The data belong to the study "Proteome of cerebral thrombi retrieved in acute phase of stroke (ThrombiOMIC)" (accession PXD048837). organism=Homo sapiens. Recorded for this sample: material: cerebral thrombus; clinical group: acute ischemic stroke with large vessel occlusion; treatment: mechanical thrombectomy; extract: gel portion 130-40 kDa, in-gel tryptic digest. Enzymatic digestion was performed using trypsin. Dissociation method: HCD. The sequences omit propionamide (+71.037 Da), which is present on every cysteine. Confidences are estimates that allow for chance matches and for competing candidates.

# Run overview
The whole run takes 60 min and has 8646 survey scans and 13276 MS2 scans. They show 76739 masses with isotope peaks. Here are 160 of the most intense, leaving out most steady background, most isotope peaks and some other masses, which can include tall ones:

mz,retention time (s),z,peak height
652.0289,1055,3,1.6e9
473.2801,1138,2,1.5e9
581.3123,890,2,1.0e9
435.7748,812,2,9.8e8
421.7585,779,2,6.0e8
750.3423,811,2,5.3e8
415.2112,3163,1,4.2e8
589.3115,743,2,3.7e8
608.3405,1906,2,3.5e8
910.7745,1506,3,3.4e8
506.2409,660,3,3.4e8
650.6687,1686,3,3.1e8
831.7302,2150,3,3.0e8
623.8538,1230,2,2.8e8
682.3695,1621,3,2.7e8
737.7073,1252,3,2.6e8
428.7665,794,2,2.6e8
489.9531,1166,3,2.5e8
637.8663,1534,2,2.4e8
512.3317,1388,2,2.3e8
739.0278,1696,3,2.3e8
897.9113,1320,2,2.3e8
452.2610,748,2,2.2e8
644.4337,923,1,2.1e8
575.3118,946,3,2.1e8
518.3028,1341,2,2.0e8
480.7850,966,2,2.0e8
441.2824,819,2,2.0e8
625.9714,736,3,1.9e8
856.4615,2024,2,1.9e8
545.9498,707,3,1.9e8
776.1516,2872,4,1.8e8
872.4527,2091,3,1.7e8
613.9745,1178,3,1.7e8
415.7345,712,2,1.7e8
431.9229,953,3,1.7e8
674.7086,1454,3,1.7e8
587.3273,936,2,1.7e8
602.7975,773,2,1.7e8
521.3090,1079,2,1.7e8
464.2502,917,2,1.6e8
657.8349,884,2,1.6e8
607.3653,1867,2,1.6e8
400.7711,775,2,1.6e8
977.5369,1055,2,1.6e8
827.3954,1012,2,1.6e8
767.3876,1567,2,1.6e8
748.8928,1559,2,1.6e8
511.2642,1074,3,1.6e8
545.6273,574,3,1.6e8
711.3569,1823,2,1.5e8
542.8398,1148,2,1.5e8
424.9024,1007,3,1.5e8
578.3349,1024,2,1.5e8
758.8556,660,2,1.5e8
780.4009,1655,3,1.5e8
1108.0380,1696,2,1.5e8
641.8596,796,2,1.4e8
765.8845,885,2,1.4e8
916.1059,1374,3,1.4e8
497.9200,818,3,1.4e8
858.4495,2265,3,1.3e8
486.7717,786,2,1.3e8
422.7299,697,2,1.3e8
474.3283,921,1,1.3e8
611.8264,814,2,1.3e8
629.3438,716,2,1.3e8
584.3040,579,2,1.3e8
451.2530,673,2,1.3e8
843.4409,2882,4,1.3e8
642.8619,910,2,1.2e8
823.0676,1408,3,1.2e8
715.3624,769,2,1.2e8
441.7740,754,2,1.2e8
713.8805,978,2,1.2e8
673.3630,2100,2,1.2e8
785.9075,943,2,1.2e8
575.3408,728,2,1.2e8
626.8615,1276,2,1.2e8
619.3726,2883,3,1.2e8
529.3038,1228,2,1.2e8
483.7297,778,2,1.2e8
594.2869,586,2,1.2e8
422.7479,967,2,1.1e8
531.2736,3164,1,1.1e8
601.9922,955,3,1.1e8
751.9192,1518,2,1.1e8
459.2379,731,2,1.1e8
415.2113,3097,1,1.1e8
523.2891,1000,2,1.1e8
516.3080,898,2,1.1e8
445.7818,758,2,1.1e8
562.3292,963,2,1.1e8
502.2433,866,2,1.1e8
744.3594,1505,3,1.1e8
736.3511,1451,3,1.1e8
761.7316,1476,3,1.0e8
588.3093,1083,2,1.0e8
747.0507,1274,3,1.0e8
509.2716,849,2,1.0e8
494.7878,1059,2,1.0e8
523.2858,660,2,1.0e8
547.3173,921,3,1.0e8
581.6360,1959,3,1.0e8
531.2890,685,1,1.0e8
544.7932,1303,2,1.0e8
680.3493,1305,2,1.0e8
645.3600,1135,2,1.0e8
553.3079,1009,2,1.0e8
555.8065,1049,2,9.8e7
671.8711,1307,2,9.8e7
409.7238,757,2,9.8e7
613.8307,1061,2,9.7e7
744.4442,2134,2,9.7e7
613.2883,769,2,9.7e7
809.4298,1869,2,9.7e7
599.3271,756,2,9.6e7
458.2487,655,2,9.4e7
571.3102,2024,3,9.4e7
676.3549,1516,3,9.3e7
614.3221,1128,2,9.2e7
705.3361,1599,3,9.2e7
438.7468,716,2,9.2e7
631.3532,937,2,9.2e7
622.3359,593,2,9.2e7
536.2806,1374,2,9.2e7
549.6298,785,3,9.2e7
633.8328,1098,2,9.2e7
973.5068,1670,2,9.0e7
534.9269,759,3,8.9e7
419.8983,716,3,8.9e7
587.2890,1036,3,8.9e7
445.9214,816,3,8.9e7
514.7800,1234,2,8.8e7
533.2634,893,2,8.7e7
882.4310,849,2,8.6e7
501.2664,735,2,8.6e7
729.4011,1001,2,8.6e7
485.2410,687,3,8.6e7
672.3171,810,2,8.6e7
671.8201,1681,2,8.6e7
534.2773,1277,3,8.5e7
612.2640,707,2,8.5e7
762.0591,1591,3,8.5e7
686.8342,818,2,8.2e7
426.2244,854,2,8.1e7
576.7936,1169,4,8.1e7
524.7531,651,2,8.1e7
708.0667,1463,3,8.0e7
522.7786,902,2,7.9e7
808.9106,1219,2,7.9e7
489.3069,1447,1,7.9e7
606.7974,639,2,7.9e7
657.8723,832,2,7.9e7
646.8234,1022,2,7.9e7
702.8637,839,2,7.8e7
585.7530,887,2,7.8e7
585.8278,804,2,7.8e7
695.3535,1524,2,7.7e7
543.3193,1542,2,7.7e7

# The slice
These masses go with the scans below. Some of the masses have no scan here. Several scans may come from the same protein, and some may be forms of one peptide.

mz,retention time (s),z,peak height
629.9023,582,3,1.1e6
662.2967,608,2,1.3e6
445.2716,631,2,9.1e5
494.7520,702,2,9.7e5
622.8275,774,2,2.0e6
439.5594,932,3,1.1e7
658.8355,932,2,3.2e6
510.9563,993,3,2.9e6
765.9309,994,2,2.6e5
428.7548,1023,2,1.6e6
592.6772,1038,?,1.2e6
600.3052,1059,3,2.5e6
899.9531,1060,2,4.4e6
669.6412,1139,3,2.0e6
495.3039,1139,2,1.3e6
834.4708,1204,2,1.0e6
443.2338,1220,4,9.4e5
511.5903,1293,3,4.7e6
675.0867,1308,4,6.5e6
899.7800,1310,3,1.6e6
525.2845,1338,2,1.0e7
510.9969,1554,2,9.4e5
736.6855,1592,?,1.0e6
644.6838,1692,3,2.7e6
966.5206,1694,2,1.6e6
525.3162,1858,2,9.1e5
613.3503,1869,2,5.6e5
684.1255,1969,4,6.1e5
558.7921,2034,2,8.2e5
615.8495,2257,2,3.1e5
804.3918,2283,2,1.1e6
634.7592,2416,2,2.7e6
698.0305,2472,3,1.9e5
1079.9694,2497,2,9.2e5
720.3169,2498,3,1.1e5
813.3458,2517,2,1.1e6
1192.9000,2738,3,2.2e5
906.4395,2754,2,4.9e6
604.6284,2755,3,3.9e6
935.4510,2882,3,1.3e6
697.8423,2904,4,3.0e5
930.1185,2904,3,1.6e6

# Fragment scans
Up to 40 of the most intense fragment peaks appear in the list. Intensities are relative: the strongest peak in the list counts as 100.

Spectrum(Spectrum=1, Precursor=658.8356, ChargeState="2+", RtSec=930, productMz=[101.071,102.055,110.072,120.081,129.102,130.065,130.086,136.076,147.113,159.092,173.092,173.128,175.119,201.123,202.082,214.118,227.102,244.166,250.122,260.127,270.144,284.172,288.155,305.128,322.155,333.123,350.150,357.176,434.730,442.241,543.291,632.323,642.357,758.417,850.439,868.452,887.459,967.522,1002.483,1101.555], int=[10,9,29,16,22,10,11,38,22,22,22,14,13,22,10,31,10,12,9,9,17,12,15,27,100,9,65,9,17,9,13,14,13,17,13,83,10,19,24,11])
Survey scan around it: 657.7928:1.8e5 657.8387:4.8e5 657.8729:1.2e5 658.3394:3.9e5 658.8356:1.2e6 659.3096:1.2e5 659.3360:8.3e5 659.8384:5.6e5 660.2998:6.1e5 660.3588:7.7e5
Peak labels:
147.11 → y_1 +K
284.17 → y_2 +H
442.24 → y_4 +GT
543.29 → y_5 +T
642.36 → y_6 +V
868.45 → y_8 +PE
434.73 → y_8 2+
967.52 → y_9 +V
350.15 → b_2 +WY
129.10 → y_1-H2O
130.09 → y_1-NH3
850.44 → y_8-H2O
322.16 → a_2
173.13 → int. VT-CO
201.12 → int. VT
227.10 → int. PE
102.06 → immonium E
110.07 → immonium H
136.08 → immonium Y
159.09 → immonium W
Best hit: WYVPEVTGTHK
Certainty: high
Source protein: Filamin-A (FLNA, P21333)

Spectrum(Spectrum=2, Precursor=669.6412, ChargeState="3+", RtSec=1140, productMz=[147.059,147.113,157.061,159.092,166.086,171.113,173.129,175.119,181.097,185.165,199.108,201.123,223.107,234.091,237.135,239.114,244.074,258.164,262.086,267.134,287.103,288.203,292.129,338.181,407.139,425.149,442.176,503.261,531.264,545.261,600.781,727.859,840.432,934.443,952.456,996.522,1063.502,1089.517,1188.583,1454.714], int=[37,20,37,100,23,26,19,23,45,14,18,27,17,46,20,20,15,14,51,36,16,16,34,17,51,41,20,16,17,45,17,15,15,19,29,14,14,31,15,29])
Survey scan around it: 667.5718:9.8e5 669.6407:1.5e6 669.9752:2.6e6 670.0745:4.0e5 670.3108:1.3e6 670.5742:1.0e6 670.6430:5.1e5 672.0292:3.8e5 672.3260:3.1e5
Peak labels:
166.09 → y_1 +F
267.13 → y_2 +T
503.26 → y_4 +HV
840.43 → y_7 +HTV
996.52 → y_9 +GV
1454.71 → y_13
727.86 → y_13 2+
262.09 → b_2 +CS
425.15 → b_3 +Y
244.07 → b_2-H2O
407.14 → b_3-H2O
147.06 → a_1
234.09 → a_2
338.18 → int. VHT
Best hit: CSYQPTMEGVHTVHVTF
Certainty: high
Source protein: Filamin-A (FLNA, P21333)

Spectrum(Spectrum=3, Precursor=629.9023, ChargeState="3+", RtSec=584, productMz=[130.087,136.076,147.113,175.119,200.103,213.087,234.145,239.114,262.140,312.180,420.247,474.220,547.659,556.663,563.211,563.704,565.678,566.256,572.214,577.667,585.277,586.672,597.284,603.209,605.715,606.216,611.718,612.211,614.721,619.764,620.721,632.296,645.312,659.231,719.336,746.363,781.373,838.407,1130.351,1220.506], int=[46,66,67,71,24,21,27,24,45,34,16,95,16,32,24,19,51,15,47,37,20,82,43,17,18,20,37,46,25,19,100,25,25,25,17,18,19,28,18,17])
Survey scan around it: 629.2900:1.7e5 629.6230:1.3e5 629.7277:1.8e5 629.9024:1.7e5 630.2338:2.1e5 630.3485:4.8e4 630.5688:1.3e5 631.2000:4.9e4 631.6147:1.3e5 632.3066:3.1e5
Peak labels:
147.11 → y_1 +K
262.14 → y_2 +D
474.22 → y_4 +PD
130.09 → y_1-NH3
556.66 → b_10-NH3 2+
Best hit: GDACDHDDDNDGIPDDK
Certainty: low
Source protein: Thrombospondin-1 (THBS1, P07996), if the peptide is right

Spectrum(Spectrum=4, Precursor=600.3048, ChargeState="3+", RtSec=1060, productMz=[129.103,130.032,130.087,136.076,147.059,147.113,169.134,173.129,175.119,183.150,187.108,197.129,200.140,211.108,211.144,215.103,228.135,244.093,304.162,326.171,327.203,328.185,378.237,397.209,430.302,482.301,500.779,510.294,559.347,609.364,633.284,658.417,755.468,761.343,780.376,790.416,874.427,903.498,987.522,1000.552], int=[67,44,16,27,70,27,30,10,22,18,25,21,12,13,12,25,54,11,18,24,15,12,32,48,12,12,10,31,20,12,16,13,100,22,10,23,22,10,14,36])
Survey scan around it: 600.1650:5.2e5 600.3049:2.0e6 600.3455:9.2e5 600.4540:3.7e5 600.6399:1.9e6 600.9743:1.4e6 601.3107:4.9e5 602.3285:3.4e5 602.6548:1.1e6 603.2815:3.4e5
Peak labels:
147.11 → y_1 +K
430.30 → y_4 +ALV
559.35 → y_5 +E
658.42 → y_6 +V
755.47 → y_7 +P
378.24 → y_7 2+
228.14 → b_2 +VQ
327.20 → b_3 +V
129.10 → y_1-H2O
130.09 → y_1-NH3
211.11 → b_2-NH3
200.14 → a_2
326.17 → int. PVE
397.21 → int. PVEA
510.29 → int. PVEAL
609.36 → int. PVEALV
Best hit: VQVQDNEGCPVEALVK
Certainty: fairly high
Source protein: Filamin-A (FLNA, P21333)

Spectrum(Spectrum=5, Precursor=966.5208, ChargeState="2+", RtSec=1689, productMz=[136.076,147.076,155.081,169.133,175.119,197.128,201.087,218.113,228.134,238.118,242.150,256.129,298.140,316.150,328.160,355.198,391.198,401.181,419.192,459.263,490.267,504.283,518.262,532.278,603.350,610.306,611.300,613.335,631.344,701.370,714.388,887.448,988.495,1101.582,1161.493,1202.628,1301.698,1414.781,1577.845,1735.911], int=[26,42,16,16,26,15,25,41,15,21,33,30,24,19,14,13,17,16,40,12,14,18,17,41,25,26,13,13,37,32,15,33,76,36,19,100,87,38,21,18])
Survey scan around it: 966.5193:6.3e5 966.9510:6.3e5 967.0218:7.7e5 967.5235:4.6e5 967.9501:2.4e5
Peak labels:
175.12 → y_1 +R
459.26 → y_4 +NIG
701.37 → y_7 +GGQ
887.45 → y_8 +W
988.50 → y_9 +T
1101.58 → y_10 +I
1202.63 → y_11 +T
1301.70 → y_12 +V
1414.78 → y_13 +I
1577.85 → y_14 +Y
1735.91 → y_16 +GT
197.13 → b_2 +VP
355.20 → b_4 +GT
518.26 → b_5 +Y
631.34 → b_6 +I
613.34 → b_6-H2O
169.13 → a_2
490.27 → a_5
603.35 → a_6
155.08 → int. PG
228.13 → int. NI
238.12 → int. PGT-H2O
256.13 → int. PGT
419.19 → int. PGTY
532.28 → int. PGTYI
136.08 → immonium Y
Best hit: VPGTYIVTITWGGQNIGR
Certainty: high
Source protein: Filamin-A (FLNA, P21333)

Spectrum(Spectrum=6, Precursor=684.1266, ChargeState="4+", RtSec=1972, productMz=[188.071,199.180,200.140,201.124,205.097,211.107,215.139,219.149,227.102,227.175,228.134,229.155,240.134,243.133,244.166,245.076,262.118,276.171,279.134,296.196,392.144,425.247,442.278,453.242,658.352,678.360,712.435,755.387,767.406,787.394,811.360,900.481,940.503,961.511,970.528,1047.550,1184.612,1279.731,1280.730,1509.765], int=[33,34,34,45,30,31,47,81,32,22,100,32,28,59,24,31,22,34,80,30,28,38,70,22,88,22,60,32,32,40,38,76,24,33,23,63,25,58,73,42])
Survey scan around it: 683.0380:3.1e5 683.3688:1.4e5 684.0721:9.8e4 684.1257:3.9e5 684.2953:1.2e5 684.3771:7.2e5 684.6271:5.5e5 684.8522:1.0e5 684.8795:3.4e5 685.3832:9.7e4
Peak labels:
658.35 → y_6
787.39 → y_7 +E
900.48 → y_8 +L
1047.55 → y_9 +F
1184.61 → y_10 +H
1509.77 → y_13 +PDI
755.39 → y_13 2+
940.50 → y_16 2+ +IEK
228.13 → b_2 +LN
211.11 → b_2-NH3
453.24 → b_4-NH3
200.14 → a_2
Best hit: LNLEVTALIEKPDIHFLEPLESGR
Certainty: fairly high
Source protein: Sialic acid-binding Ig-like lectin 5 (SIGLEC5, O15389) (or a close relative)

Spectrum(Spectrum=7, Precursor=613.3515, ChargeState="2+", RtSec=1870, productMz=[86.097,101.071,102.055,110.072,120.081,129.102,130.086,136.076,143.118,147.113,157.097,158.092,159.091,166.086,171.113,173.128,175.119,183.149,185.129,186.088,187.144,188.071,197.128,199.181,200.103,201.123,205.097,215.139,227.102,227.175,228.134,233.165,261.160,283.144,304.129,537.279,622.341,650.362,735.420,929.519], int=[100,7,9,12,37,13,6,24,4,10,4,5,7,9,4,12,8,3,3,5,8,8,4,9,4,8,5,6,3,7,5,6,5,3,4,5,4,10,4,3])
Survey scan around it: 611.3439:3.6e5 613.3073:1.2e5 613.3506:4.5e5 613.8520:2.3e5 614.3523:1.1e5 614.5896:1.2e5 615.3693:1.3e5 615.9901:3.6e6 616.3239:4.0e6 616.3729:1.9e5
Peak labels:
166.09 → y_1 +F
186.09 → b_2 +NA
537.28 → b_5 +ITH
650.36 → b_6 +L
261.16 → y_2-H2O
929.52 → b_9-H2O
158.09 → a_2
173.13 → int. LS-CO
185.13 → int. AI
187.14 → int. IT-CO
197.13 → int. IT-H2O
201.12 → int. LS
215.14 → int. IT
86.10 → immonium L/I
110.07 → immonium H
120.08 → immonium F
Best hit: NAITHLPLSIF
Certainty: low
Source protein: Carboxypeptidase N subunit 2 (CPN2, P22792), if the peptide is right

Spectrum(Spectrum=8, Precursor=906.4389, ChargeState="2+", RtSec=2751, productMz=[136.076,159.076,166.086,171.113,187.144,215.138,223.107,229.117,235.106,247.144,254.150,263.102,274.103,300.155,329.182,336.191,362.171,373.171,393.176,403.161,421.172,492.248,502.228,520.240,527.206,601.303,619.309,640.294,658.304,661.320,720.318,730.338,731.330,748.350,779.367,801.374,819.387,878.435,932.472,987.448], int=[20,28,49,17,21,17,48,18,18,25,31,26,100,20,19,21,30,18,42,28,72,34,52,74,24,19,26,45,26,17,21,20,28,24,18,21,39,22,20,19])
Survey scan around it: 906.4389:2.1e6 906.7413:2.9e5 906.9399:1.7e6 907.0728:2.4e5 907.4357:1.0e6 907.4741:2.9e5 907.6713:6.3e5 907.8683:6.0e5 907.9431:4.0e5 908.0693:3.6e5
Peak labels:
166.09 → y_1 +F
223.11 → y_2 +G
336.19 → y_3 +L
159.08 → b_2 +SA
274.10 → b_3 +D
421.17 → b_4 +F
520.24 → b_5 +V
619.31 → b_6 +V
748.35 → b_7 +E
819.39 → b_8 +A
932.47 → b_9 +I
403.16 → b_4-H2O
502.23 → b_5-H2O
601.30 → b_6-H2O
730.34 → b_7-H2O
801.37 → b_8-H2O
393.18 → a_4
492.25 → a_5
171.11 → int. IG
187.14 → int. TL-CO
215.14 → int. TL
229.12 → int. VE
235.11 → int. DF-CO
247.14 → int. FV
263.10 → int. DF
300.16 → int. VEA
329.18 → int. GTLG
362.17 → int. DFV
373.17 → int. DVGT
Best hit: SADFVVEAIGDDVGTLGF
Certainty: high
Source protein: Filamin-A (FLNA, P21333)

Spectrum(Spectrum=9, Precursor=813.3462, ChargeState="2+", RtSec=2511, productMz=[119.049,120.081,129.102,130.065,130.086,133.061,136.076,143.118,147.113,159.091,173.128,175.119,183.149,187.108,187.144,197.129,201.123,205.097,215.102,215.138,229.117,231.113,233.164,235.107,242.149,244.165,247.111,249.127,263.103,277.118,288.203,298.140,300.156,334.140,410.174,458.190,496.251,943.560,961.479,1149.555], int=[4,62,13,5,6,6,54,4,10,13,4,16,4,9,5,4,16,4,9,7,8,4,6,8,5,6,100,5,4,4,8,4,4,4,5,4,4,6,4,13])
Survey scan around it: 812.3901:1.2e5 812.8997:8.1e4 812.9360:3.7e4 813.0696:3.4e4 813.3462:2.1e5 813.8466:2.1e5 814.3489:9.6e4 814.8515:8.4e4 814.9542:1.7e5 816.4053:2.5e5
Peak labels:
247.11 → y_2 +PM
410.17 → y_3 +Y
229.12 → b_2 +DL
458.19 → b_5 +GDG
201.12 → a_2
205.10 → int. GF
277.12 → int. FE
334.14 → int. GFE
120.08 → immonium F
136.08 → immonium Y
Best hit: DLGDGVYGFEYYPM
Certainty: low
Source protein: Filamin-A (FLNA, P21333), if the peptide is right

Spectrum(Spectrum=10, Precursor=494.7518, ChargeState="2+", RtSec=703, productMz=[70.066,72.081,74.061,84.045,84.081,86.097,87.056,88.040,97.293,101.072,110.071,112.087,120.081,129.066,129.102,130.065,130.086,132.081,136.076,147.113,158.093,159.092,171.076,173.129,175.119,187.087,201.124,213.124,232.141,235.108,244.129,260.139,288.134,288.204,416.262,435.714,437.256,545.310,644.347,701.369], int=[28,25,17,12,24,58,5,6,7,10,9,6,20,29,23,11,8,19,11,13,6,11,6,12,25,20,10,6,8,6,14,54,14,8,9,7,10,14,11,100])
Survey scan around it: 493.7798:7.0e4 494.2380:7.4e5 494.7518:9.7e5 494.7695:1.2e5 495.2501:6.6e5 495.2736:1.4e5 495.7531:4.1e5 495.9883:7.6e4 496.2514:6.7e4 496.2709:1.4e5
Peak labels:
175.12 → y_1 +R
232.14 → y_2 +G
644.35 → y_6
701.37 → y_7 +G
288.13 → b_2 +TW
158.09 → y_1-NH3
435.71 → y_8-NH3 2+
74.06 → a_1
260.14 → a_2
84.05 → immonium Q-NH3
86.10 → immonium L/I
87.06 → immonium N
101.07 → immonium Q
112.09 → immonium R-NH3
159.09 → immonium W
Best hit: TWGGQNIGR
Certainty: high
Source protein: Filamin-A (FLNA, P21333)

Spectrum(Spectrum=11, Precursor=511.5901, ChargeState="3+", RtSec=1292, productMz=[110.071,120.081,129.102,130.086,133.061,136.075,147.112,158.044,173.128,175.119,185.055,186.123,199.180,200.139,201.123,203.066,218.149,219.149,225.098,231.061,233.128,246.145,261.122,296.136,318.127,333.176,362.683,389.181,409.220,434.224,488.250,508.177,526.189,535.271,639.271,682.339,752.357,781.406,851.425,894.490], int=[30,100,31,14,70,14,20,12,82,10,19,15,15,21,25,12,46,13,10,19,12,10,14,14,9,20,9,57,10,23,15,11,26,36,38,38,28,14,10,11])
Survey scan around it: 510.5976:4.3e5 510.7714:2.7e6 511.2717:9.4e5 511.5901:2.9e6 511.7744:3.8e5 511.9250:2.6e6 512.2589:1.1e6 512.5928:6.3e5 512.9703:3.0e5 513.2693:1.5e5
Peak labels:
147.11 → y_1 +K
752.36 → y_6
201.12 → b_2 +VT
781.41 → b_7
129.10 → y_1-H2O
130.09 → y_1-NH3
261.12 → y_2-NH3
173.13 → a_2
110.07 → immonium H
Best hit: VTHRETGEVM[Oxidation]VMK
Certainty: low
Runners-up: VTHRETGEVMVM[Oxidation]K (very low)
Source protein: LIM domain kinase 1 (LIMK1, P53667)

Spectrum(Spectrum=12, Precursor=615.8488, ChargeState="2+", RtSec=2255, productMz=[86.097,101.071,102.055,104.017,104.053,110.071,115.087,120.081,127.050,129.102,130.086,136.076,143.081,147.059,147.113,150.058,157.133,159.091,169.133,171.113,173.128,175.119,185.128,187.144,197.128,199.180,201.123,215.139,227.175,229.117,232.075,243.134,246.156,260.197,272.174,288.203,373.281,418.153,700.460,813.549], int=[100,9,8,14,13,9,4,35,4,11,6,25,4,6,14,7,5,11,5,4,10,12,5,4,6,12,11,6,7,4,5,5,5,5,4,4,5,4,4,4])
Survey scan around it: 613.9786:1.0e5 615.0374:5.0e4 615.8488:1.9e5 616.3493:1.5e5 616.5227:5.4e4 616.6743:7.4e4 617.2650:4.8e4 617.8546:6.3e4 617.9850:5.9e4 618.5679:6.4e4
Peak labels:
147.11 → y_1 +K
260.20 → y_2 +L
373.28 → y_3 +L
700.46 → y_6 +DLV
813.55 → y_7 +L
232.08 → b_2 +CG
418.15 → b_3 +W
129.10 → y_1-H2O
130.09 → y_1-NH3
147.06 → a_1
86.10 → immonium L/I
159.09 → immonium W
Best hit: CGWLDLVLLK
Certainty: high
Source protein: Adenylosuccinate synthetase isozyme 2 (ADSS2, P30520)

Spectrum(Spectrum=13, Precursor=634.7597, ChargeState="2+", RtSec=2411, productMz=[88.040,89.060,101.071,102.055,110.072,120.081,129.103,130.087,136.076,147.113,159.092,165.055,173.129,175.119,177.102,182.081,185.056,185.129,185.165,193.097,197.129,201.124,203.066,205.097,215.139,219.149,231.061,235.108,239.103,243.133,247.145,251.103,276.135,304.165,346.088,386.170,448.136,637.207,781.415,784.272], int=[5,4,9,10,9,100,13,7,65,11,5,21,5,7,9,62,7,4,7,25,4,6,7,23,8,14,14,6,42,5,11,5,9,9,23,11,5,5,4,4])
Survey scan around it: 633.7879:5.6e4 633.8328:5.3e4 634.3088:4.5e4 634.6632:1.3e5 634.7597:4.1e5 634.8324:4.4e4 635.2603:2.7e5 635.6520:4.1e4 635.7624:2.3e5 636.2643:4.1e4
Peak labels:
182.08 → y_1 +Y
239.10 → y_2 +G
386.17 → y_3 +F
231.06 → b_2 +DD
346.09 → b_3 +D
637.21 → b_6 +YAG
784.27 → b_7 +F
88.04 → a_1
203.07 → a_2
177.10 → int. GF-CO
205.10 → int. GF
219.15 → int. FV-CO
235.11 → int. YA
247.15 → int. FV
276.14 → int. AGF
304.17 → int. GFV
120.08 → immonium F
136.08 → immonium Y
Best hit: DDDYAGFVFGY
Certainty: high
Source protein: Thrombospondin-1 (THBS1, P07996) (or a close relative)

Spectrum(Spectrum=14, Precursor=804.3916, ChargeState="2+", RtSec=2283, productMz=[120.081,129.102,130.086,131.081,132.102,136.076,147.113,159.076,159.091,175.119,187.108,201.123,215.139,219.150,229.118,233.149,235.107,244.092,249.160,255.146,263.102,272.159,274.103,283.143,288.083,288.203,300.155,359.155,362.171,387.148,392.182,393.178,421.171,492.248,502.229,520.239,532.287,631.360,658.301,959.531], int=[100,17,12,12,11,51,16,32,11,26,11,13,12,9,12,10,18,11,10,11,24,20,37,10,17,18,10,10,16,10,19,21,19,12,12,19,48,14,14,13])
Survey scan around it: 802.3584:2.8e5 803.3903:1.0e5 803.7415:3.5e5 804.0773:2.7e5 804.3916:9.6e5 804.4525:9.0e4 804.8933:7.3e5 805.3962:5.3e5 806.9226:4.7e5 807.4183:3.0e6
Relative to scan 8, this peptide measures about 204.09 Da lighter. Recurring here: that scan's b_2, b_3, b_4 and b_5. Shifted by that mass: that scan's y_3 to 132.10 (y_1 here).
Peak labels:
132.10 → y_1 +L
233.15 → y_2 +T
159.08 → b_2 +SA
274.10 → b_3 +D
421.17 → b_4 +F
520.24 → b_5 +V
215.14 → y_2-H2O
272.16 → y_3-H2O
658.30 → y_7-H2O
502.23 → b_5-H2O
131.08 → a_2
393.18 → a_4
492.25 → a_5
288.08 → int. GDD
300.16 → int. VEA
362.17 → int. DFV
387.15 → int. GDDV
120.08 → immonium F
Best hit: SADFVVEAIGDDVGTL
Certainty: fairly high
Source protein: Filamin-A (FLNA, P21333)

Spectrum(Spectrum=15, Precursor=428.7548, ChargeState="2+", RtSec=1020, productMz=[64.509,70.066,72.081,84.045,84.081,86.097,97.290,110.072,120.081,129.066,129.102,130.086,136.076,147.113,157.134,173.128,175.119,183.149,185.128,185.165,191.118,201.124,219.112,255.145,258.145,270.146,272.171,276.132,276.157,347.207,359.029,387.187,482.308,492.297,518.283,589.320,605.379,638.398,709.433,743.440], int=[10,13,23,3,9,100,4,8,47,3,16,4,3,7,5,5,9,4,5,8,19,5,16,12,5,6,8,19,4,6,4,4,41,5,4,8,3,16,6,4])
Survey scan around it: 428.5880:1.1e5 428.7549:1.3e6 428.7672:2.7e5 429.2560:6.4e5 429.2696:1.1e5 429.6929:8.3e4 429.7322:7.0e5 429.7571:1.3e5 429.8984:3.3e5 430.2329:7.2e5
Peak labels:
175.12 → y_1 +R
272.17 → y_2 +P
482.31 → y_4 +PI
638.40 → y_6 +GV
709.43 → y_7 +A
219.11 → b_2 +FA
276.13 → b_3 +G
255.15 → y_2-NH3
191.12 → a_2
129.07 → int. AG
70.07 → immonium P
72.08 → immonium V
86.10 → immonium L/I
120.08 → immonium F
Best hit: FAGVPIPR
Certainty: high
Source protein: Filamin-A (FLNA, P21333)

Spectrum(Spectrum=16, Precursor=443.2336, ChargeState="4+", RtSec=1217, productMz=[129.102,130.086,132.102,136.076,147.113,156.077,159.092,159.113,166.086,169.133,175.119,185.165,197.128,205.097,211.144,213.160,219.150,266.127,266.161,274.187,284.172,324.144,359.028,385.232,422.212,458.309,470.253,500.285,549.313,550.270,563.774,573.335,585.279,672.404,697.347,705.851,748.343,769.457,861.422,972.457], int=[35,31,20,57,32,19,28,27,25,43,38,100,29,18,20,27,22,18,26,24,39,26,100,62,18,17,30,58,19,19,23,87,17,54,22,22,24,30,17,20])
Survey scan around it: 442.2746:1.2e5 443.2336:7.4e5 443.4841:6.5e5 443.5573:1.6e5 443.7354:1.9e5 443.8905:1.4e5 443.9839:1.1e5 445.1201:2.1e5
Peak labels:
147.11 → y_1 +K
284.17 → y_2 +H
470.25 → y_3 +W
585.28 → y_4 +D
748.34 → y_5 +Y
861.42 → y_6 +I
563.77 → y_8 2+ +HQ
705.85 → y_11 2+ +GNI
213.16 → b_2 +IV
129.10 → y_1-H2O
130.09 → y_1-NH3
266.16 → y_2-H2O
422.21 → y_6-H2O 2+
972.46 → y_7-NH3
185.17 → a_2
136.08 → immonium Y
159.09 → immonium W
Best hit: IVFGNIHQIYDWHK
Certainty: high
Source protein: Kalirin (KALRN, O60229)

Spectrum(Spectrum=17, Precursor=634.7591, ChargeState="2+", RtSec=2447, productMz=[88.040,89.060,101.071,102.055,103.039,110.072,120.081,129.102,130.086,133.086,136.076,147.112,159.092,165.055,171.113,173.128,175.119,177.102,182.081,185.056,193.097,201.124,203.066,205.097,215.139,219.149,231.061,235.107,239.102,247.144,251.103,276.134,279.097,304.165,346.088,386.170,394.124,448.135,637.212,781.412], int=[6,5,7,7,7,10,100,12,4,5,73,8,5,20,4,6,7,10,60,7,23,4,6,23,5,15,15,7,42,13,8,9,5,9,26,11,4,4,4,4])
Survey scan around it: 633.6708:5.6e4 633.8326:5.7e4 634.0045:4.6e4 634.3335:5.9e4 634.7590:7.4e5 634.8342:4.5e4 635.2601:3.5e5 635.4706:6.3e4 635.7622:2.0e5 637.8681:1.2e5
Same precursor as scan 13. Recurring here: scan 13's b_2, b_3, b_6, y_1, y_2 and y_3.
Peak labels:
182.08 → y_1 +Y
239.10 → y_2 +G
386.17 → y_3 +F
231.06 → b_2 +DD
346.09 → b_3 +D
637.21 → b_6 +YAG
88.04 → a_1
203.07 → a_2
177.10 → int. GF-CO
205.10 → int. GF
219.15 → int. FV-CO
235.11 → int. YA
247.14 → int. FV
251.10 → int. DY-CO
276.13 → int. AGF
279.10 → int. DY
304.17 → int. GFV
394.12 → int. DDY
120.08 → immonium F
136.08 → immonium Y
Best hit: DDDYAGFVFGY
Certainty: high
Source protein: Thrombospondin-1 (THBS1, P07996) (or a close relative)

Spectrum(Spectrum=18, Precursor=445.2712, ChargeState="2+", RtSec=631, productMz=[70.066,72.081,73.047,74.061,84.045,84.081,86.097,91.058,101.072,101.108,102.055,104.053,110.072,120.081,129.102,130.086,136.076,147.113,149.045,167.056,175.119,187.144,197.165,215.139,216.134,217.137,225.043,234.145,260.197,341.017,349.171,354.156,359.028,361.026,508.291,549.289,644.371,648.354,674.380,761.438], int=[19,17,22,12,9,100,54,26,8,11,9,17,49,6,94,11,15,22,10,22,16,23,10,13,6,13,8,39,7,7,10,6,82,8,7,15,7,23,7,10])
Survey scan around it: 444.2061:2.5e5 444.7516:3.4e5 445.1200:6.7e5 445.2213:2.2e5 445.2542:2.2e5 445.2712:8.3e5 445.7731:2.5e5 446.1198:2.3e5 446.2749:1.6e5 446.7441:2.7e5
Peak labels:
147.11 → y_1 +K
234.15 → y_2 +S
349.17 → y_3 +D
549.29 → y_5 +SI
648.35 → y_6 +V
761.44 → y_7 +L
129.10 → y_1-H2O
130.09 → y_1-NH3
216.13 → y_2-H2O
101.11 → a_1
72.08 → immonium V
84.08 → immonium K-NH3
86.10 → immonium L/I
Best hit: KLVSIDSK
Certainty: high
Source protein: Filamin-A (FLNA, P21333) (or a close relative)

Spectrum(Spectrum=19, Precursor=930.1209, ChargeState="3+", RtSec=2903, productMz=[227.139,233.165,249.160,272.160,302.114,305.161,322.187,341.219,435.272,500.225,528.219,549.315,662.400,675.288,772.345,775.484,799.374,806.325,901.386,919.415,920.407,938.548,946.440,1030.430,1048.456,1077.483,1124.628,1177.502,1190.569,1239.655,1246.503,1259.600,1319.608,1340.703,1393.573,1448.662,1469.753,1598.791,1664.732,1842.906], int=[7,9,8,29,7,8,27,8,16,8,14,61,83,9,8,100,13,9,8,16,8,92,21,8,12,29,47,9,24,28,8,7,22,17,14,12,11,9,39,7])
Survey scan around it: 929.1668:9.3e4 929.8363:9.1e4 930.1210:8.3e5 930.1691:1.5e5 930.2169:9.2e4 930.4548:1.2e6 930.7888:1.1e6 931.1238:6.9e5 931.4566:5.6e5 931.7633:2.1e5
Peak labels:
322.19 → y_2 +FR
435.27 → y_3 +L
549.32 → y_4 +N
662.40 → y_5 +L
775.48 → y_6 +L
938.55 → y_7 +Y
1124.63 → y_8 +W
1239.66 → y_9 +D
1340.70 → y_10 +T
1469.75 → y_11 +E
1598.79 → y_12 +E
1842.91 → y_14 +ML
272.16 → b_3 +SAI
799.37 → b_8
946.44 → b_9 +F
1077.48 → b_10 +M
1190.57 → b_11 +L
1319.61 → b_12 +E
1448.66 → b_13 +E
1664.73 → b_15 +TD
305.16 → y_2-NH3
302.11 → int. DW
341.22 → int. LLN
Best hit: SAIFGGEHFMLEETDWYLLNLFR
Certainty: high
Source protein: Prenylcysteine oxidase 1-like (PCYOX1L, Q8NBM8)

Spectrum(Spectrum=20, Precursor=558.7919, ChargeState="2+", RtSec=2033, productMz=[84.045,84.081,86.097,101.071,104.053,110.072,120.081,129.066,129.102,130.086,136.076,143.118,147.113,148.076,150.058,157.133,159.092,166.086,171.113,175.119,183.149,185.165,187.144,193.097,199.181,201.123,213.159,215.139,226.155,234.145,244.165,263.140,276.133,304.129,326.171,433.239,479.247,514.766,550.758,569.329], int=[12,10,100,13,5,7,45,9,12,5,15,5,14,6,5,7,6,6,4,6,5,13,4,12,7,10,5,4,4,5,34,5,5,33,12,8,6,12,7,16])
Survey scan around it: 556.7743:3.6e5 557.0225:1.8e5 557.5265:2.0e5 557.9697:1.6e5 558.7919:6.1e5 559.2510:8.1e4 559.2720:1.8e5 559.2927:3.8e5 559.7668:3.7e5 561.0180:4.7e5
Peak labels:
147.11 → y_1 +K
244.17 → y_2 +P
569.33 → y_5 +PLD
304.13 → b_2 +[Formyl]-FQ
129.10 → y_1-H2O
130.09 → y_1-NH3
226.16 → y_2-H2O
148.08 → a_1
276.13 → a_2
326.17 → int. PLD
84.05 → immonium Q-NH3
84.08 → immonium K-NH3
86.10 → immonium L/I
101.07 → immonium Q
104.05 → immonium M
120.08 → immonium F
Best hit: [Formyl]-FQMIPLDPK
Certainty: fairly high
Source protein: Thrombospondin-1 (THBS1, P07996)

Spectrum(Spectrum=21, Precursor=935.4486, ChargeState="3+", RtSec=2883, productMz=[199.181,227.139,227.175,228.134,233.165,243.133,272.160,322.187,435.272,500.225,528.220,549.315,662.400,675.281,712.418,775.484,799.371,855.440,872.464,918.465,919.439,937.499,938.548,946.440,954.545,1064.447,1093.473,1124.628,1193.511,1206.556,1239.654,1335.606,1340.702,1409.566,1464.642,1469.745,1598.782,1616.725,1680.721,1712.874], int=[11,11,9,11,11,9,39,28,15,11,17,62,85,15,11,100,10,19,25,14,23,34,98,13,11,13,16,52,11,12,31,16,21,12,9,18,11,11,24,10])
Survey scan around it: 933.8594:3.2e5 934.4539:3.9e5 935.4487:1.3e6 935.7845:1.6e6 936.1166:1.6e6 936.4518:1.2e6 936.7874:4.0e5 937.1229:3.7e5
Against scan 19, this peptide measures about 15.98 Da heavier. The peaks in common include that scan's y_5, y_6, y_7, y_8, y_9, y_10, y_11 and y_12. Shifted by that mass: that scan's b_10 to 1093.47, b_11 to 1206.56, b_12 to 1335.61, b_13 to 1464.64, b_15 to 1680.72.
Peak labels:
322.19 → y_2 +FR
435.27 → y_3 +L
549.32 → y_4 +N
662.40 → y_5 +L
775.48 → y_6 +L
938.55 → y_7 +Y
1124.63 → y_8 +W
1239.65 → y_9 +D
1340.70 → y_10 +T
1469.75 → y_11 +E
1598.78 → y_12 +E
272.16 → b_3 +SAI
799.37 → b_8
946.44 → b_9 +F
1093.47 → b_10 +M[Oxidation]
1206.56 → b_11 +L
1335.61 → b_12 +E
1464.64 → b_13 +E
1680.72 → b_15 +TD
1616.73 → b_15-CH4SO
199.18 → int. LL-CO
227.18 → int. LL
228.13 → int. LN
243.13 → int. LE
Best hit: SAIFGGEHFM[Oxidation]LEETDWYLLNLFR
Certainty: high
Source protein: Prenylcysteine oxidase 1-like (PCYOX1L, Q8NBM8)

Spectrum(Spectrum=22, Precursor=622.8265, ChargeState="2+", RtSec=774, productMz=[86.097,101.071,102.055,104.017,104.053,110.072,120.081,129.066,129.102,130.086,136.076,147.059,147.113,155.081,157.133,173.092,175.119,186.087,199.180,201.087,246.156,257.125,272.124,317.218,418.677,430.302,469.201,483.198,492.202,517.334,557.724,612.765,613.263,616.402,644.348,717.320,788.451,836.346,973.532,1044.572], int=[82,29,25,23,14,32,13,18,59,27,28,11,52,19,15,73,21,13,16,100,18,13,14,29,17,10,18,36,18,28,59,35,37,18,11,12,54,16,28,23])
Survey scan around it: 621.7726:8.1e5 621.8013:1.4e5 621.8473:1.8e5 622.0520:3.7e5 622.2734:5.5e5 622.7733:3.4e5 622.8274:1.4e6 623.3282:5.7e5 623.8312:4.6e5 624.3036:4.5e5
Peak labels:
147.11 → y_1 +K
317.22 → y_3 +GI
430.30 → y_4 +I
517.33 → y_5 +S
616.40 → y_6 +V
788.45 → y_8 +GD
973.53 → y_10 +GQ
1044.57 → y_11 +A
201.09 → b_2 +AE
272.12 → b_3 +A
129.10 → y_1-H2O
130.09 → y_1-NH3
173.09 → a_2
129.07 → int. AG
186.09 → int. GQ
257.13 → int. AGQ
86.10 → immonium L/I
101.07 → immonium Q
102.06 → immonium E
Best hit: AEAGQGDVSIGIK
Certainty: high
Source protein: Filamin-A (FLNA, P21333)

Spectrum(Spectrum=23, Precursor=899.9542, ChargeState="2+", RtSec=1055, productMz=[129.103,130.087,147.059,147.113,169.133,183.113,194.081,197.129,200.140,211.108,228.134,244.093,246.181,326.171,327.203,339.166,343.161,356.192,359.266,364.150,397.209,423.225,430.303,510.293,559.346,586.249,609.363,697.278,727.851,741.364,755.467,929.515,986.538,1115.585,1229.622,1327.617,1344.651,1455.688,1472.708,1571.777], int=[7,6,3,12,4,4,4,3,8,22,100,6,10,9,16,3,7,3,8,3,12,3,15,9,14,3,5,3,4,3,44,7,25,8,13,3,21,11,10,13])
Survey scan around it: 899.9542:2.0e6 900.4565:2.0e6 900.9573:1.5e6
The same neutral mass as scan 4, in a different charge state and at about the same time. Shared peaks include that scan's b_2, b_3, y_1, y_4, y_5 and y_7.
Peak labels:
147.11 → y_1 +K
246.18 → y_2 +V
359.27 → y_3 +L
430.30 → y_4 +A
559.35 → y_5 +E
755.47 → y_7 +PV
929.52 → y_8 +C
986.54 → y_9 +G
1115.59 → y_10 +E
1229.62 → y_11 +N
1344.65 → y_12 +D
1472.71 → y_13 +Q
1571.78 → y_14 +V
228.13 → b_2 +VQ
327.20 → b_3 +V
129.10 → y_1-H2O
130.09 → y_1-NH3
1327.62 → y_12-NH3
1455.69 → y_13-NH3
727.85 → y_13-H2O 2+
211.11 → b_2-NH3
200.14 → a_2
169.13 → int. PV-CO
197.13 → int. PV
244.09 → int. QD
326.17 → int. PVE
343.16 → int. VQD
356.19 → int. QVQ
397.21 → int. PVEA
510.29 → int. PVEAL
609.36 → int. PVEALV
Best hit: VQVQDNEGCPVEALVK
Certainty: high
Source protein: Filamin-A (FLNA, P21333)

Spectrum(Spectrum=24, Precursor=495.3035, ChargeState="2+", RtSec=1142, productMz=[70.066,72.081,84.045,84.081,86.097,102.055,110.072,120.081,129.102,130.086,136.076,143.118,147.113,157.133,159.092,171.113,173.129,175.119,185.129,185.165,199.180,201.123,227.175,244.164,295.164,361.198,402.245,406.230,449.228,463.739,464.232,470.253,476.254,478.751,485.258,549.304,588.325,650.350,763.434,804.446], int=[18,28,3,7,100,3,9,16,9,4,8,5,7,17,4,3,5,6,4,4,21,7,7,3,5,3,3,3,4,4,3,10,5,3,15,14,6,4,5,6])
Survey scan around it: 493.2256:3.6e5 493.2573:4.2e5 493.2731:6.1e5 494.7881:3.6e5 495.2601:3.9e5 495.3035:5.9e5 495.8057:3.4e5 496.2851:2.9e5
Peak labels:
147.11 → y_1 +K
549.30 → y_5
650.35 → y_6 +T
763.43 → y_7 +I
227.18 → b_2 +LI
129.10 → y_1-H2O
130.09 → y_1-NH3
199.18 → a_2
70.07 → immonium P
84.08 → immonium K-NH3
86.10 → immonium L/I
120.08 → immonium F
Best hit: LIITPGTFK
Certainty: high
Source protein: Sodium-dependent serotonin transporter (SLC6A4, P31645)

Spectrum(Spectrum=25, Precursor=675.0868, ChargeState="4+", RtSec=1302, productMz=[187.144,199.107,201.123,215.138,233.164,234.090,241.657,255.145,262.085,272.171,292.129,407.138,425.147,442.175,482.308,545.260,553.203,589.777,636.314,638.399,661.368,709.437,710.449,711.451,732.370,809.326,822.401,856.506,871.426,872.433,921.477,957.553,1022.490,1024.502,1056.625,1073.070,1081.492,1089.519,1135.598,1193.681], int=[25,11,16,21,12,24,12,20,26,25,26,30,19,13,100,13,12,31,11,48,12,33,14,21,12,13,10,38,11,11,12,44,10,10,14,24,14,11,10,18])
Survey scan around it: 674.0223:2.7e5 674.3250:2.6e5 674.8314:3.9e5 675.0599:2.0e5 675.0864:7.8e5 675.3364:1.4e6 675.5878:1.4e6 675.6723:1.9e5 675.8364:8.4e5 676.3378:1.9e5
Against scan 2, this peptide measures about 690.42 Da heavier. The peaks in common include that scan's b_2 and b_3. Moved by the same mass, divided by the ion's charge: scan 2's y_1 to 856.51 (y_8 here), y_2 to 957.55 (y_9 here), y_4 to 1193.68 (y_11 here), y_13 2+ to 1073.07 (y_20 2+ here).
Peak labels:
272.17 → y_2 +PR
482.31 → y_4 +PI
241.66 → y_4 2+
638.40 → y_6 +GV
709.44 → y_7 +A
856.51 → y_8 +F
957.55 → y_9 +T
1056.63 → y_10 +V
1193.68 → y_11 +H
1073.07 → y_20 2+
262.09 → b_2 +CS
425.15 → b_3 +Y
553.20 → b_4 +Q
255.15 → y_2-NH3
407.14 → b_3-H2O
234.09 → a_2
199.11 → int. PT
201.12 → int. TV
292.13 → int. YQ
Best hit: CSYQPTMEGVHTVHVTFAGVPIPR
Certainty: fairly high
Source protein: Filamin-A (FLNA, P21333)

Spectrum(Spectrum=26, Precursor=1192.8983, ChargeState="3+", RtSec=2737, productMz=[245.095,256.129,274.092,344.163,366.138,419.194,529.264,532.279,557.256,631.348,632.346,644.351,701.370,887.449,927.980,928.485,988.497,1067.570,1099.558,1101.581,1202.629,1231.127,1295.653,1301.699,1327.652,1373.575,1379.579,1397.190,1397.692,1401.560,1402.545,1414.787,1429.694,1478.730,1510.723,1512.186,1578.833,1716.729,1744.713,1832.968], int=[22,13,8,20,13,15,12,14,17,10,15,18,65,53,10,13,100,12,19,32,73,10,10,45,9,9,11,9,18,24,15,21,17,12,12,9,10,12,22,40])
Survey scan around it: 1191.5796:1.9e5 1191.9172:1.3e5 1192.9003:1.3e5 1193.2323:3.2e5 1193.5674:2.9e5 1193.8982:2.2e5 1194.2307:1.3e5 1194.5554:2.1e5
Peak labels:
644.35 → y_6
701.37 → y_7 +G
887.45 → y_8 +W
988.50 → y_9 +T
1101.58 → y_10 +I
1202.63 → y_11 +T
1301.70 → y_12 +V
1414.79 → y_13 +I
1832.97 → y_17
1510.72 → y_26 2+
557.26 → b_6
1401.56 → b_12
1744.71 → b_15 +PM[Oxidation]V
529.26 → a_6
1373.58 → a_12
1716.73 → a_15
245.10 → int. PM[Oxidation]
256.13 → int. PGT
344.16 → int. PM[Oxidation]V
419.19 → int. PGTY
532.28 → int. PGTYI
631.35 → int. PGTYIV
Best hit: DLGDGVYGFEYYPM[Oxidation]VPGTYIVTITWGGQNIGR with a sodium ion in place of a proton (+21.982 Da) (unlocalised)
Certainty: low
Source protein: Filamin-A (FLNA, P21333), if the peptide is right

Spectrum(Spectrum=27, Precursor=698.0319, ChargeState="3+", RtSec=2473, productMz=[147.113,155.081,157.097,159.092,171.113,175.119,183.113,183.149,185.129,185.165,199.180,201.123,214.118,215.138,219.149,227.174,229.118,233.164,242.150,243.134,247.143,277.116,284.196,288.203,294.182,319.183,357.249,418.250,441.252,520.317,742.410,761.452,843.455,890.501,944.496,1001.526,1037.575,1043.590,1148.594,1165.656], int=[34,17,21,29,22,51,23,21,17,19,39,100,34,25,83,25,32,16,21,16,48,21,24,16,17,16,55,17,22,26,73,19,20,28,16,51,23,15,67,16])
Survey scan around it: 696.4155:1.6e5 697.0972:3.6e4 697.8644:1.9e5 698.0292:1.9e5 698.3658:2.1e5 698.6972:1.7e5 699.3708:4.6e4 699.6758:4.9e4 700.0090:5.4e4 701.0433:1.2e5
Peak labels:
147.11 → y_1 +K
357.25 → y_3 +PL
520.32 → y_4 +Y
761.45 → y_6 +IQ
890.50 → y_7 +E
1037.58 → y_8 +F
227.17 → b_2 +LL
199.18 → a_2
Best hit: LLEFFQNYFEIQYPLK
Certainty: fairly high
Source protein: Leucyl-cystinyl aminopeptidase (LNPEP, Q9UIQ6)

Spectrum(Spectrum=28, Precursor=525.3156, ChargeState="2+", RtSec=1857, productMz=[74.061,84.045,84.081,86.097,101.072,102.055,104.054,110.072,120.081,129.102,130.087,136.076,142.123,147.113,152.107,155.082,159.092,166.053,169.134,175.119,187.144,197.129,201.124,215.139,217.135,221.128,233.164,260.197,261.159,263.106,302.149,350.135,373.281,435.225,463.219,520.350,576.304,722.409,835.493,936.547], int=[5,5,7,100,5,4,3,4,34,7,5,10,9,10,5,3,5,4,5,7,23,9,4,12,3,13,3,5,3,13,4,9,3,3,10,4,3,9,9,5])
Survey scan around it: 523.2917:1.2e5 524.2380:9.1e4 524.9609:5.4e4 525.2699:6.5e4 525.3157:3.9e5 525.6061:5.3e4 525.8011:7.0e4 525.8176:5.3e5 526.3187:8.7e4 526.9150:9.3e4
Peak labels:
147.11 → y_1 +K
260.20 → y_2 +I
373.28 → y_3 +L
520.35 → y_4 +F
722.41 → y_6 +SD
835.49 → y_7 +L
936.55 → y_8 +T
215.14 → b_2 +LT
129.10 → y_1-H2O
130.09 → y_1-NH3
197.13 → b_2-H2O
187.14 → a_2
201.12 → int. LS
233.16 → int. FL-CO
261.16 → int. FL
350.14 → int. SDF
463.22 → int. LSDF
74.06 → immonium T
84.08 → immonium K-NH3
86.10 → immonium L/I
120.08 → immonium F
Best hit: LTLSDFLIK
Certainty: high
Source protein: Kalirin (KALRN, O60229)

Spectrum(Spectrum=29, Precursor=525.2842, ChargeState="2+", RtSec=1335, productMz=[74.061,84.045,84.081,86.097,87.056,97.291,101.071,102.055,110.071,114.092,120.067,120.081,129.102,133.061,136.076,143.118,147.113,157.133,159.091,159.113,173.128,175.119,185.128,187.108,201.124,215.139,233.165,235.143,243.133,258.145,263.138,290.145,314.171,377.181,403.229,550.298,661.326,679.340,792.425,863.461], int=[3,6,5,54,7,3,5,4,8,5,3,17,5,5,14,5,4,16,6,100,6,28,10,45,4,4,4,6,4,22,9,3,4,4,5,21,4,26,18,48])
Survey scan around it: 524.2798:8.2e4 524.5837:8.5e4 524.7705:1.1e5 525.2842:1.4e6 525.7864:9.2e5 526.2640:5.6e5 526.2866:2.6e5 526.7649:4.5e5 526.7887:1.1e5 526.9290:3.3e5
Peak labels:
175.12 → y_1 +R
290.15 → y_2 +D
403.23 → y_3 +L
550.30 → y_4 +F
679.34 → y_5 +E
792.43 → y_6 +L
863.46 → y_7 +A
187.11 → b_2 +SV
258.15 → b_3 +A
661.33 → y_5-H2O
159.11 → a_2
157.13 → int. AL-CO
185.13 → int. AL
215.14 → int. LE-CO
243.13 → int. LE
314.17 → int. ALE
84.05 → immonium E-H2O
86.10 → immonium L/I
102.06 → immonium E
120.08 → immonium F
Best hit: SVALEFLDR
Certainty: high
Source protein: Filamin-A (FLNA, P21333) (or a close relative)

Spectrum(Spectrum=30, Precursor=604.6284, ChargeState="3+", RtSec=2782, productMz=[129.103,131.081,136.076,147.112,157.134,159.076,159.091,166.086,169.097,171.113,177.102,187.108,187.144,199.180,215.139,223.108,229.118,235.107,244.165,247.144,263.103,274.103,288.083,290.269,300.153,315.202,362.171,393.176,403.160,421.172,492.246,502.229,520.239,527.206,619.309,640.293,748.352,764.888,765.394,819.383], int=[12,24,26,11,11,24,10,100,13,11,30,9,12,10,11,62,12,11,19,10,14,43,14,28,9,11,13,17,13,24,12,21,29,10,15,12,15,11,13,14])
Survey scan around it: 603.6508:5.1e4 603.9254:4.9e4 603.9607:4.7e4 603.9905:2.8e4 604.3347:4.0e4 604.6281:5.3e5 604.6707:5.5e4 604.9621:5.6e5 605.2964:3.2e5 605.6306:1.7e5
Same neutral mass as scan 8, at another charge. Shared peaks include that scan's b_3, b_4, b_5, b_6, b_7, b_8, y_1 and y_2.
Peak labels:
166.09 → y_1 +F
223.11 → y_2 +G
159.08 → b_2 +SA
274.10 → b_3 +D
421.17 → b_4 +F
520.24 → b_5 +V
619.31 → b_6 +V
748.35 → b_7 +E
819.38 → b_8 +A
403.16 → b_4-H2O
502.23 → b_5-H2O
131.08 → a_2
393.18 → a_4
492.25 → a_5
171.11 → int. IG
187.14 → int. TL-CO
215.14 → int. TL
229.12 → int. VE
235.11 → int. DF-CO
247.14 → int. FV
263.10 → int. DF
288.08 → int. GDD
300.15 → int. VEA
362.17 → int. DFV
Best hit: SADFVVEAIGDDVGTLGF
Certainty: high
Source protein: Filamin-A (FLNA, P21333)

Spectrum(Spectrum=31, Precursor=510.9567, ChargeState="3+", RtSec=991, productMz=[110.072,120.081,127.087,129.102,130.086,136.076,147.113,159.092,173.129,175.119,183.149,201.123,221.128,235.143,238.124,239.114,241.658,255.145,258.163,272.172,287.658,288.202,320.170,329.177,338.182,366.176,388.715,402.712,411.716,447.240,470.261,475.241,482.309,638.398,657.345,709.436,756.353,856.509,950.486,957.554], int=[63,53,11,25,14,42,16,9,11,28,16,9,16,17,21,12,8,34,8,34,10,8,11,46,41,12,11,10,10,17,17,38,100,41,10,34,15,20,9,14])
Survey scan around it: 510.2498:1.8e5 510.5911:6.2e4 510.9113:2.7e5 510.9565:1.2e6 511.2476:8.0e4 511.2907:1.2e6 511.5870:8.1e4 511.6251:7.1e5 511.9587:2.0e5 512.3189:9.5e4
Against scan 15, this peptide measures about 674.35 Da heavier. The peaks in common include that scan's y_1, y_2, y_4, y_6 and y_7. Moved by the same mass: that scan's b_3 to 950.49 (b_9 here).
Peak labels:
175.12 → y_1 +R
272.17 → y_2 +P
482.31 → y_4 +PI
241.66 → y_4 2+
638.40 → y_6 +GV
709.44 → y_7 +A
856.51 → y_8 +F
957.55 → y_9 +T
239.11 → b_2 +HT
338.18 → b_3 +V
475.24 → b_4 +H
238.12 → b_4 2+
287.66 → b_5 2+ +V
411.72 → b_7 2+ +TF
447.24 → b_8 2+ +A
950.49 → b_9 +G
255.15 → y_2-NH3
320.17 → b_3-H2O
657.35 → b_6-H2O
329.18 → b_6-H2O 2+
402.71 → b_7-H2O 2+
173.13 → int. TV-CO
201.12 → int. TV
110.07 → immonium H
120.08 → immonium F
Best hit: HTVHVTFAGVPIPR
Certainty: high
Source protein: Filamin-A (FLNA, P21333)

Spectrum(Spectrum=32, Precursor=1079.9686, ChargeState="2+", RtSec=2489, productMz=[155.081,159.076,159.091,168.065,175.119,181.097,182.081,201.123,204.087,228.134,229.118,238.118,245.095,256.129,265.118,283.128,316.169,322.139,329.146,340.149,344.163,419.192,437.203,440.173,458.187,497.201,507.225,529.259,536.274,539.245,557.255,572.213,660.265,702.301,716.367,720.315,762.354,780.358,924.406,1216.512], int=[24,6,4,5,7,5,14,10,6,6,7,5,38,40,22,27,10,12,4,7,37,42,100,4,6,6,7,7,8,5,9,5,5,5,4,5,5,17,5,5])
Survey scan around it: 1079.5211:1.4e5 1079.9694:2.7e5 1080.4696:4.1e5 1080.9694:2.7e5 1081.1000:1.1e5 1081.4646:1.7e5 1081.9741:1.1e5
Peak labels:
182.08 → y_1 +Y
283.13 → y_2 +T
340.15 → y_3 +G
437.20 → y_4 +P
536.27 → y_5 +V
780.36 → y_7 +PM[Oxidation]
229.12 → b_2 +DL
458.19 → b_5 +GDG
557.26 → b_6 +V
720.32 → b_7 +Y
924.41 → b_9 +GF
1216.51 → b_11 +EY
265.12 → y_2-H2O
322.14 → y_3-H2O
419.19 → y_4-H2O
762.35 → y_7-H2O
440.17 → b_5-H2O
539.25 → b_6-H2O
702.30 → b_7-H2O
201.12 → a_2
529.26 → a_6
155.08 → int. PG
159.08 → int. GT
238.12 → int. PGT-H2O
245.10 → int. PM[Oxidation]
256.13 → int. PGT
329.15 → int. GDGV
344.16 → int. PM[Oxidation]V
497.20 → int. YGFE
507.23 → int. YPM[Oxidation]V
Best hit: DLGDGVYGFEYYPM[Oxidation]VPGTY
Certainty: high
Source protein: Filamin-A (FLNA, P21333)

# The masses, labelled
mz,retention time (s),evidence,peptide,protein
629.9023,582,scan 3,GDACDHDDDNDGIPDDK (uncertain),"THBS1, if the peptide is right"
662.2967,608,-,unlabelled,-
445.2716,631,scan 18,KLVSIDSK,FLNA (or a close relative)
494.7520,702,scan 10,TWGGQNIGR,FLNA
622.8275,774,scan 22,AEAGQGDVSIGIK,FLNA
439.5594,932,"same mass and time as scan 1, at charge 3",WYVPEVTGTHK,FLNA
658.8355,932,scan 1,WYVPEVTGTHK,FLNA
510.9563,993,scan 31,HTVHVTFAGVPIPR,FLNA
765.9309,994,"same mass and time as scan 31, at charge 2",HTVHVTFAGVPIPR,FLNA
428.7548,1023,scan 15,FAGVPIPR,FLNA
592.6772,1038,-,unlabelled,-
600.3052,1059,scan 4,VQVQDNEGCPVEALVK,FLNA
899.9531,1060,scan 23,VQVQDNEGCPVEALVK,FLNA
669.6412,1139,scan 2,CSYQPTMEGVHTVHVTF,FLNA
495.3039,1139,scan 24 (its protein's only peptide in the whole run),LIITPGTFK,SLC6A4 (rests on one peptide)
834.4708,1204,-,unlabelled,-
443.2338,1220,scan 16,IVFGNIHQIYDWHK,KALRN
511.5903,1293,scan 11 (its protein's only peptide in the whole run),VTHRETGEVM[Oxidation]VMK (site uncertain),LIMK1 (rests on one peptide)
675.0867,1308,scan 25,CSYQPTMEGVHTVHVTFAGVPIPR,FLNA
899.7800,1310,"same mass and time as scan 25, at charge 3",CSYQPTMEGVHTVHVTFAGVPIPR,FLNA
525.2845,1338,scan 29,SVALEFLDR,FLNA (or a close relative)
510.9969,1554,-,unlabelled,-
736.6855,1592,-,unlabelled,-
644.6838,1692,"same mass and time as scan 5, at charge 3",VPGTYIVTITWGGQNIGR,FLNA
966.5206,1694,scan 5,VPGTYIVTITWGGQNIGR,FLNA
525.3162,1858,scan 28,LTLSDFLIK,KALRN
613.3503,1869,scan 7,NAITHLPLSIF (uncertain),"CPN2, if the peptide is right"
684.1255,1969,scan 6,LNLEVTALIEKPDIHFLEPLESGR,SIGLEC5 (or a close relative)
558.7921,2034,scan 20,[Formyl]-FQMIPLDPK,THBS1
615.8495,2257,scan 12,CGWLDLVLLK,ADSS2
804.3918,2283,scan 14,SADFVVEAIGDDVGTL,FLNA
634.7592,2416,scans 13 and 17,DDDYAGFVFGY,THBS1 (or a close relative)
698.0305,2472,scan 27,LLEFFQNYFEIQYPLK,LNPEP
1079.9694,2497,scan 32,DLGDGVYGFEYYPM[Oxidation]VPGTY,FLNA
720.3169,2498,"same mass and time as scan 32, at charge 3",DLGDGVYGFEYYPM[Oxidation]VPGTY,FLNA
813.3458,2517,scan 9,DLGDGVYGFEYYPM (uncertain),"FLNA, if the peptide is right"
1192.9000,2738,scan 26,"DLGDGVYGFEYYPM[Oxidation]VPGTYIVTITWGGQNIGR and a sodium ion in place of a proton (+21.982 Da), position not fixed by the fragments (only a guess)","FLNA, if the peptide is right"
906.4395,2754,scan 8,SADFVVEAIGDDVGTLGF,FLNA
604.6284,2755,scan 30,SADFVVEAIGDDVGTLGF,FLNA
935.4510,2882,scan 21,SAIFGGEHFM[Oxidation]LEETDWYLLNLFR,PCYOX1L
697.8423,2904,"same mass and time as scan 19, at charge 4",SAIFGGEHFMLEETDWYLLNLFR,PCYOX1L
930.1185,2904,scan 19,SAIFGGEHFMLEETDWYLLNLFR,PCYOX1L

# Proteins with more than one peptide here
- Scans 1, 2, 4, 5, 8, 10, 14, 15, 18, 22, 23, 25, 29, 30, 31 and 32: 14 peptides of Filamin-A (FLNA, P21333). These scans cover residues 108-116, 120-127, 345-355, 444-467, 532-563, 594-611, 709-724 and 797-809 of its 2647 residues. 2 of the peptides could also come from a close relative. Scans 9 and 26 may belong here too.
- Scans 13, 17 and 20: 2 peptides of Thrombospondin-1 (THBS1, P07996). These scans cover residues 960-968 and 1019-1029 of its 1170 residues. 1 of the peptides could also come from a close relative. Scan 3 may belong here too.
- Scans 16 and 28: 2 peptides of Kalirin (KALRN, O60229). These scans cover residues 1974-1987 and 2050-2058 of its 2986 residues.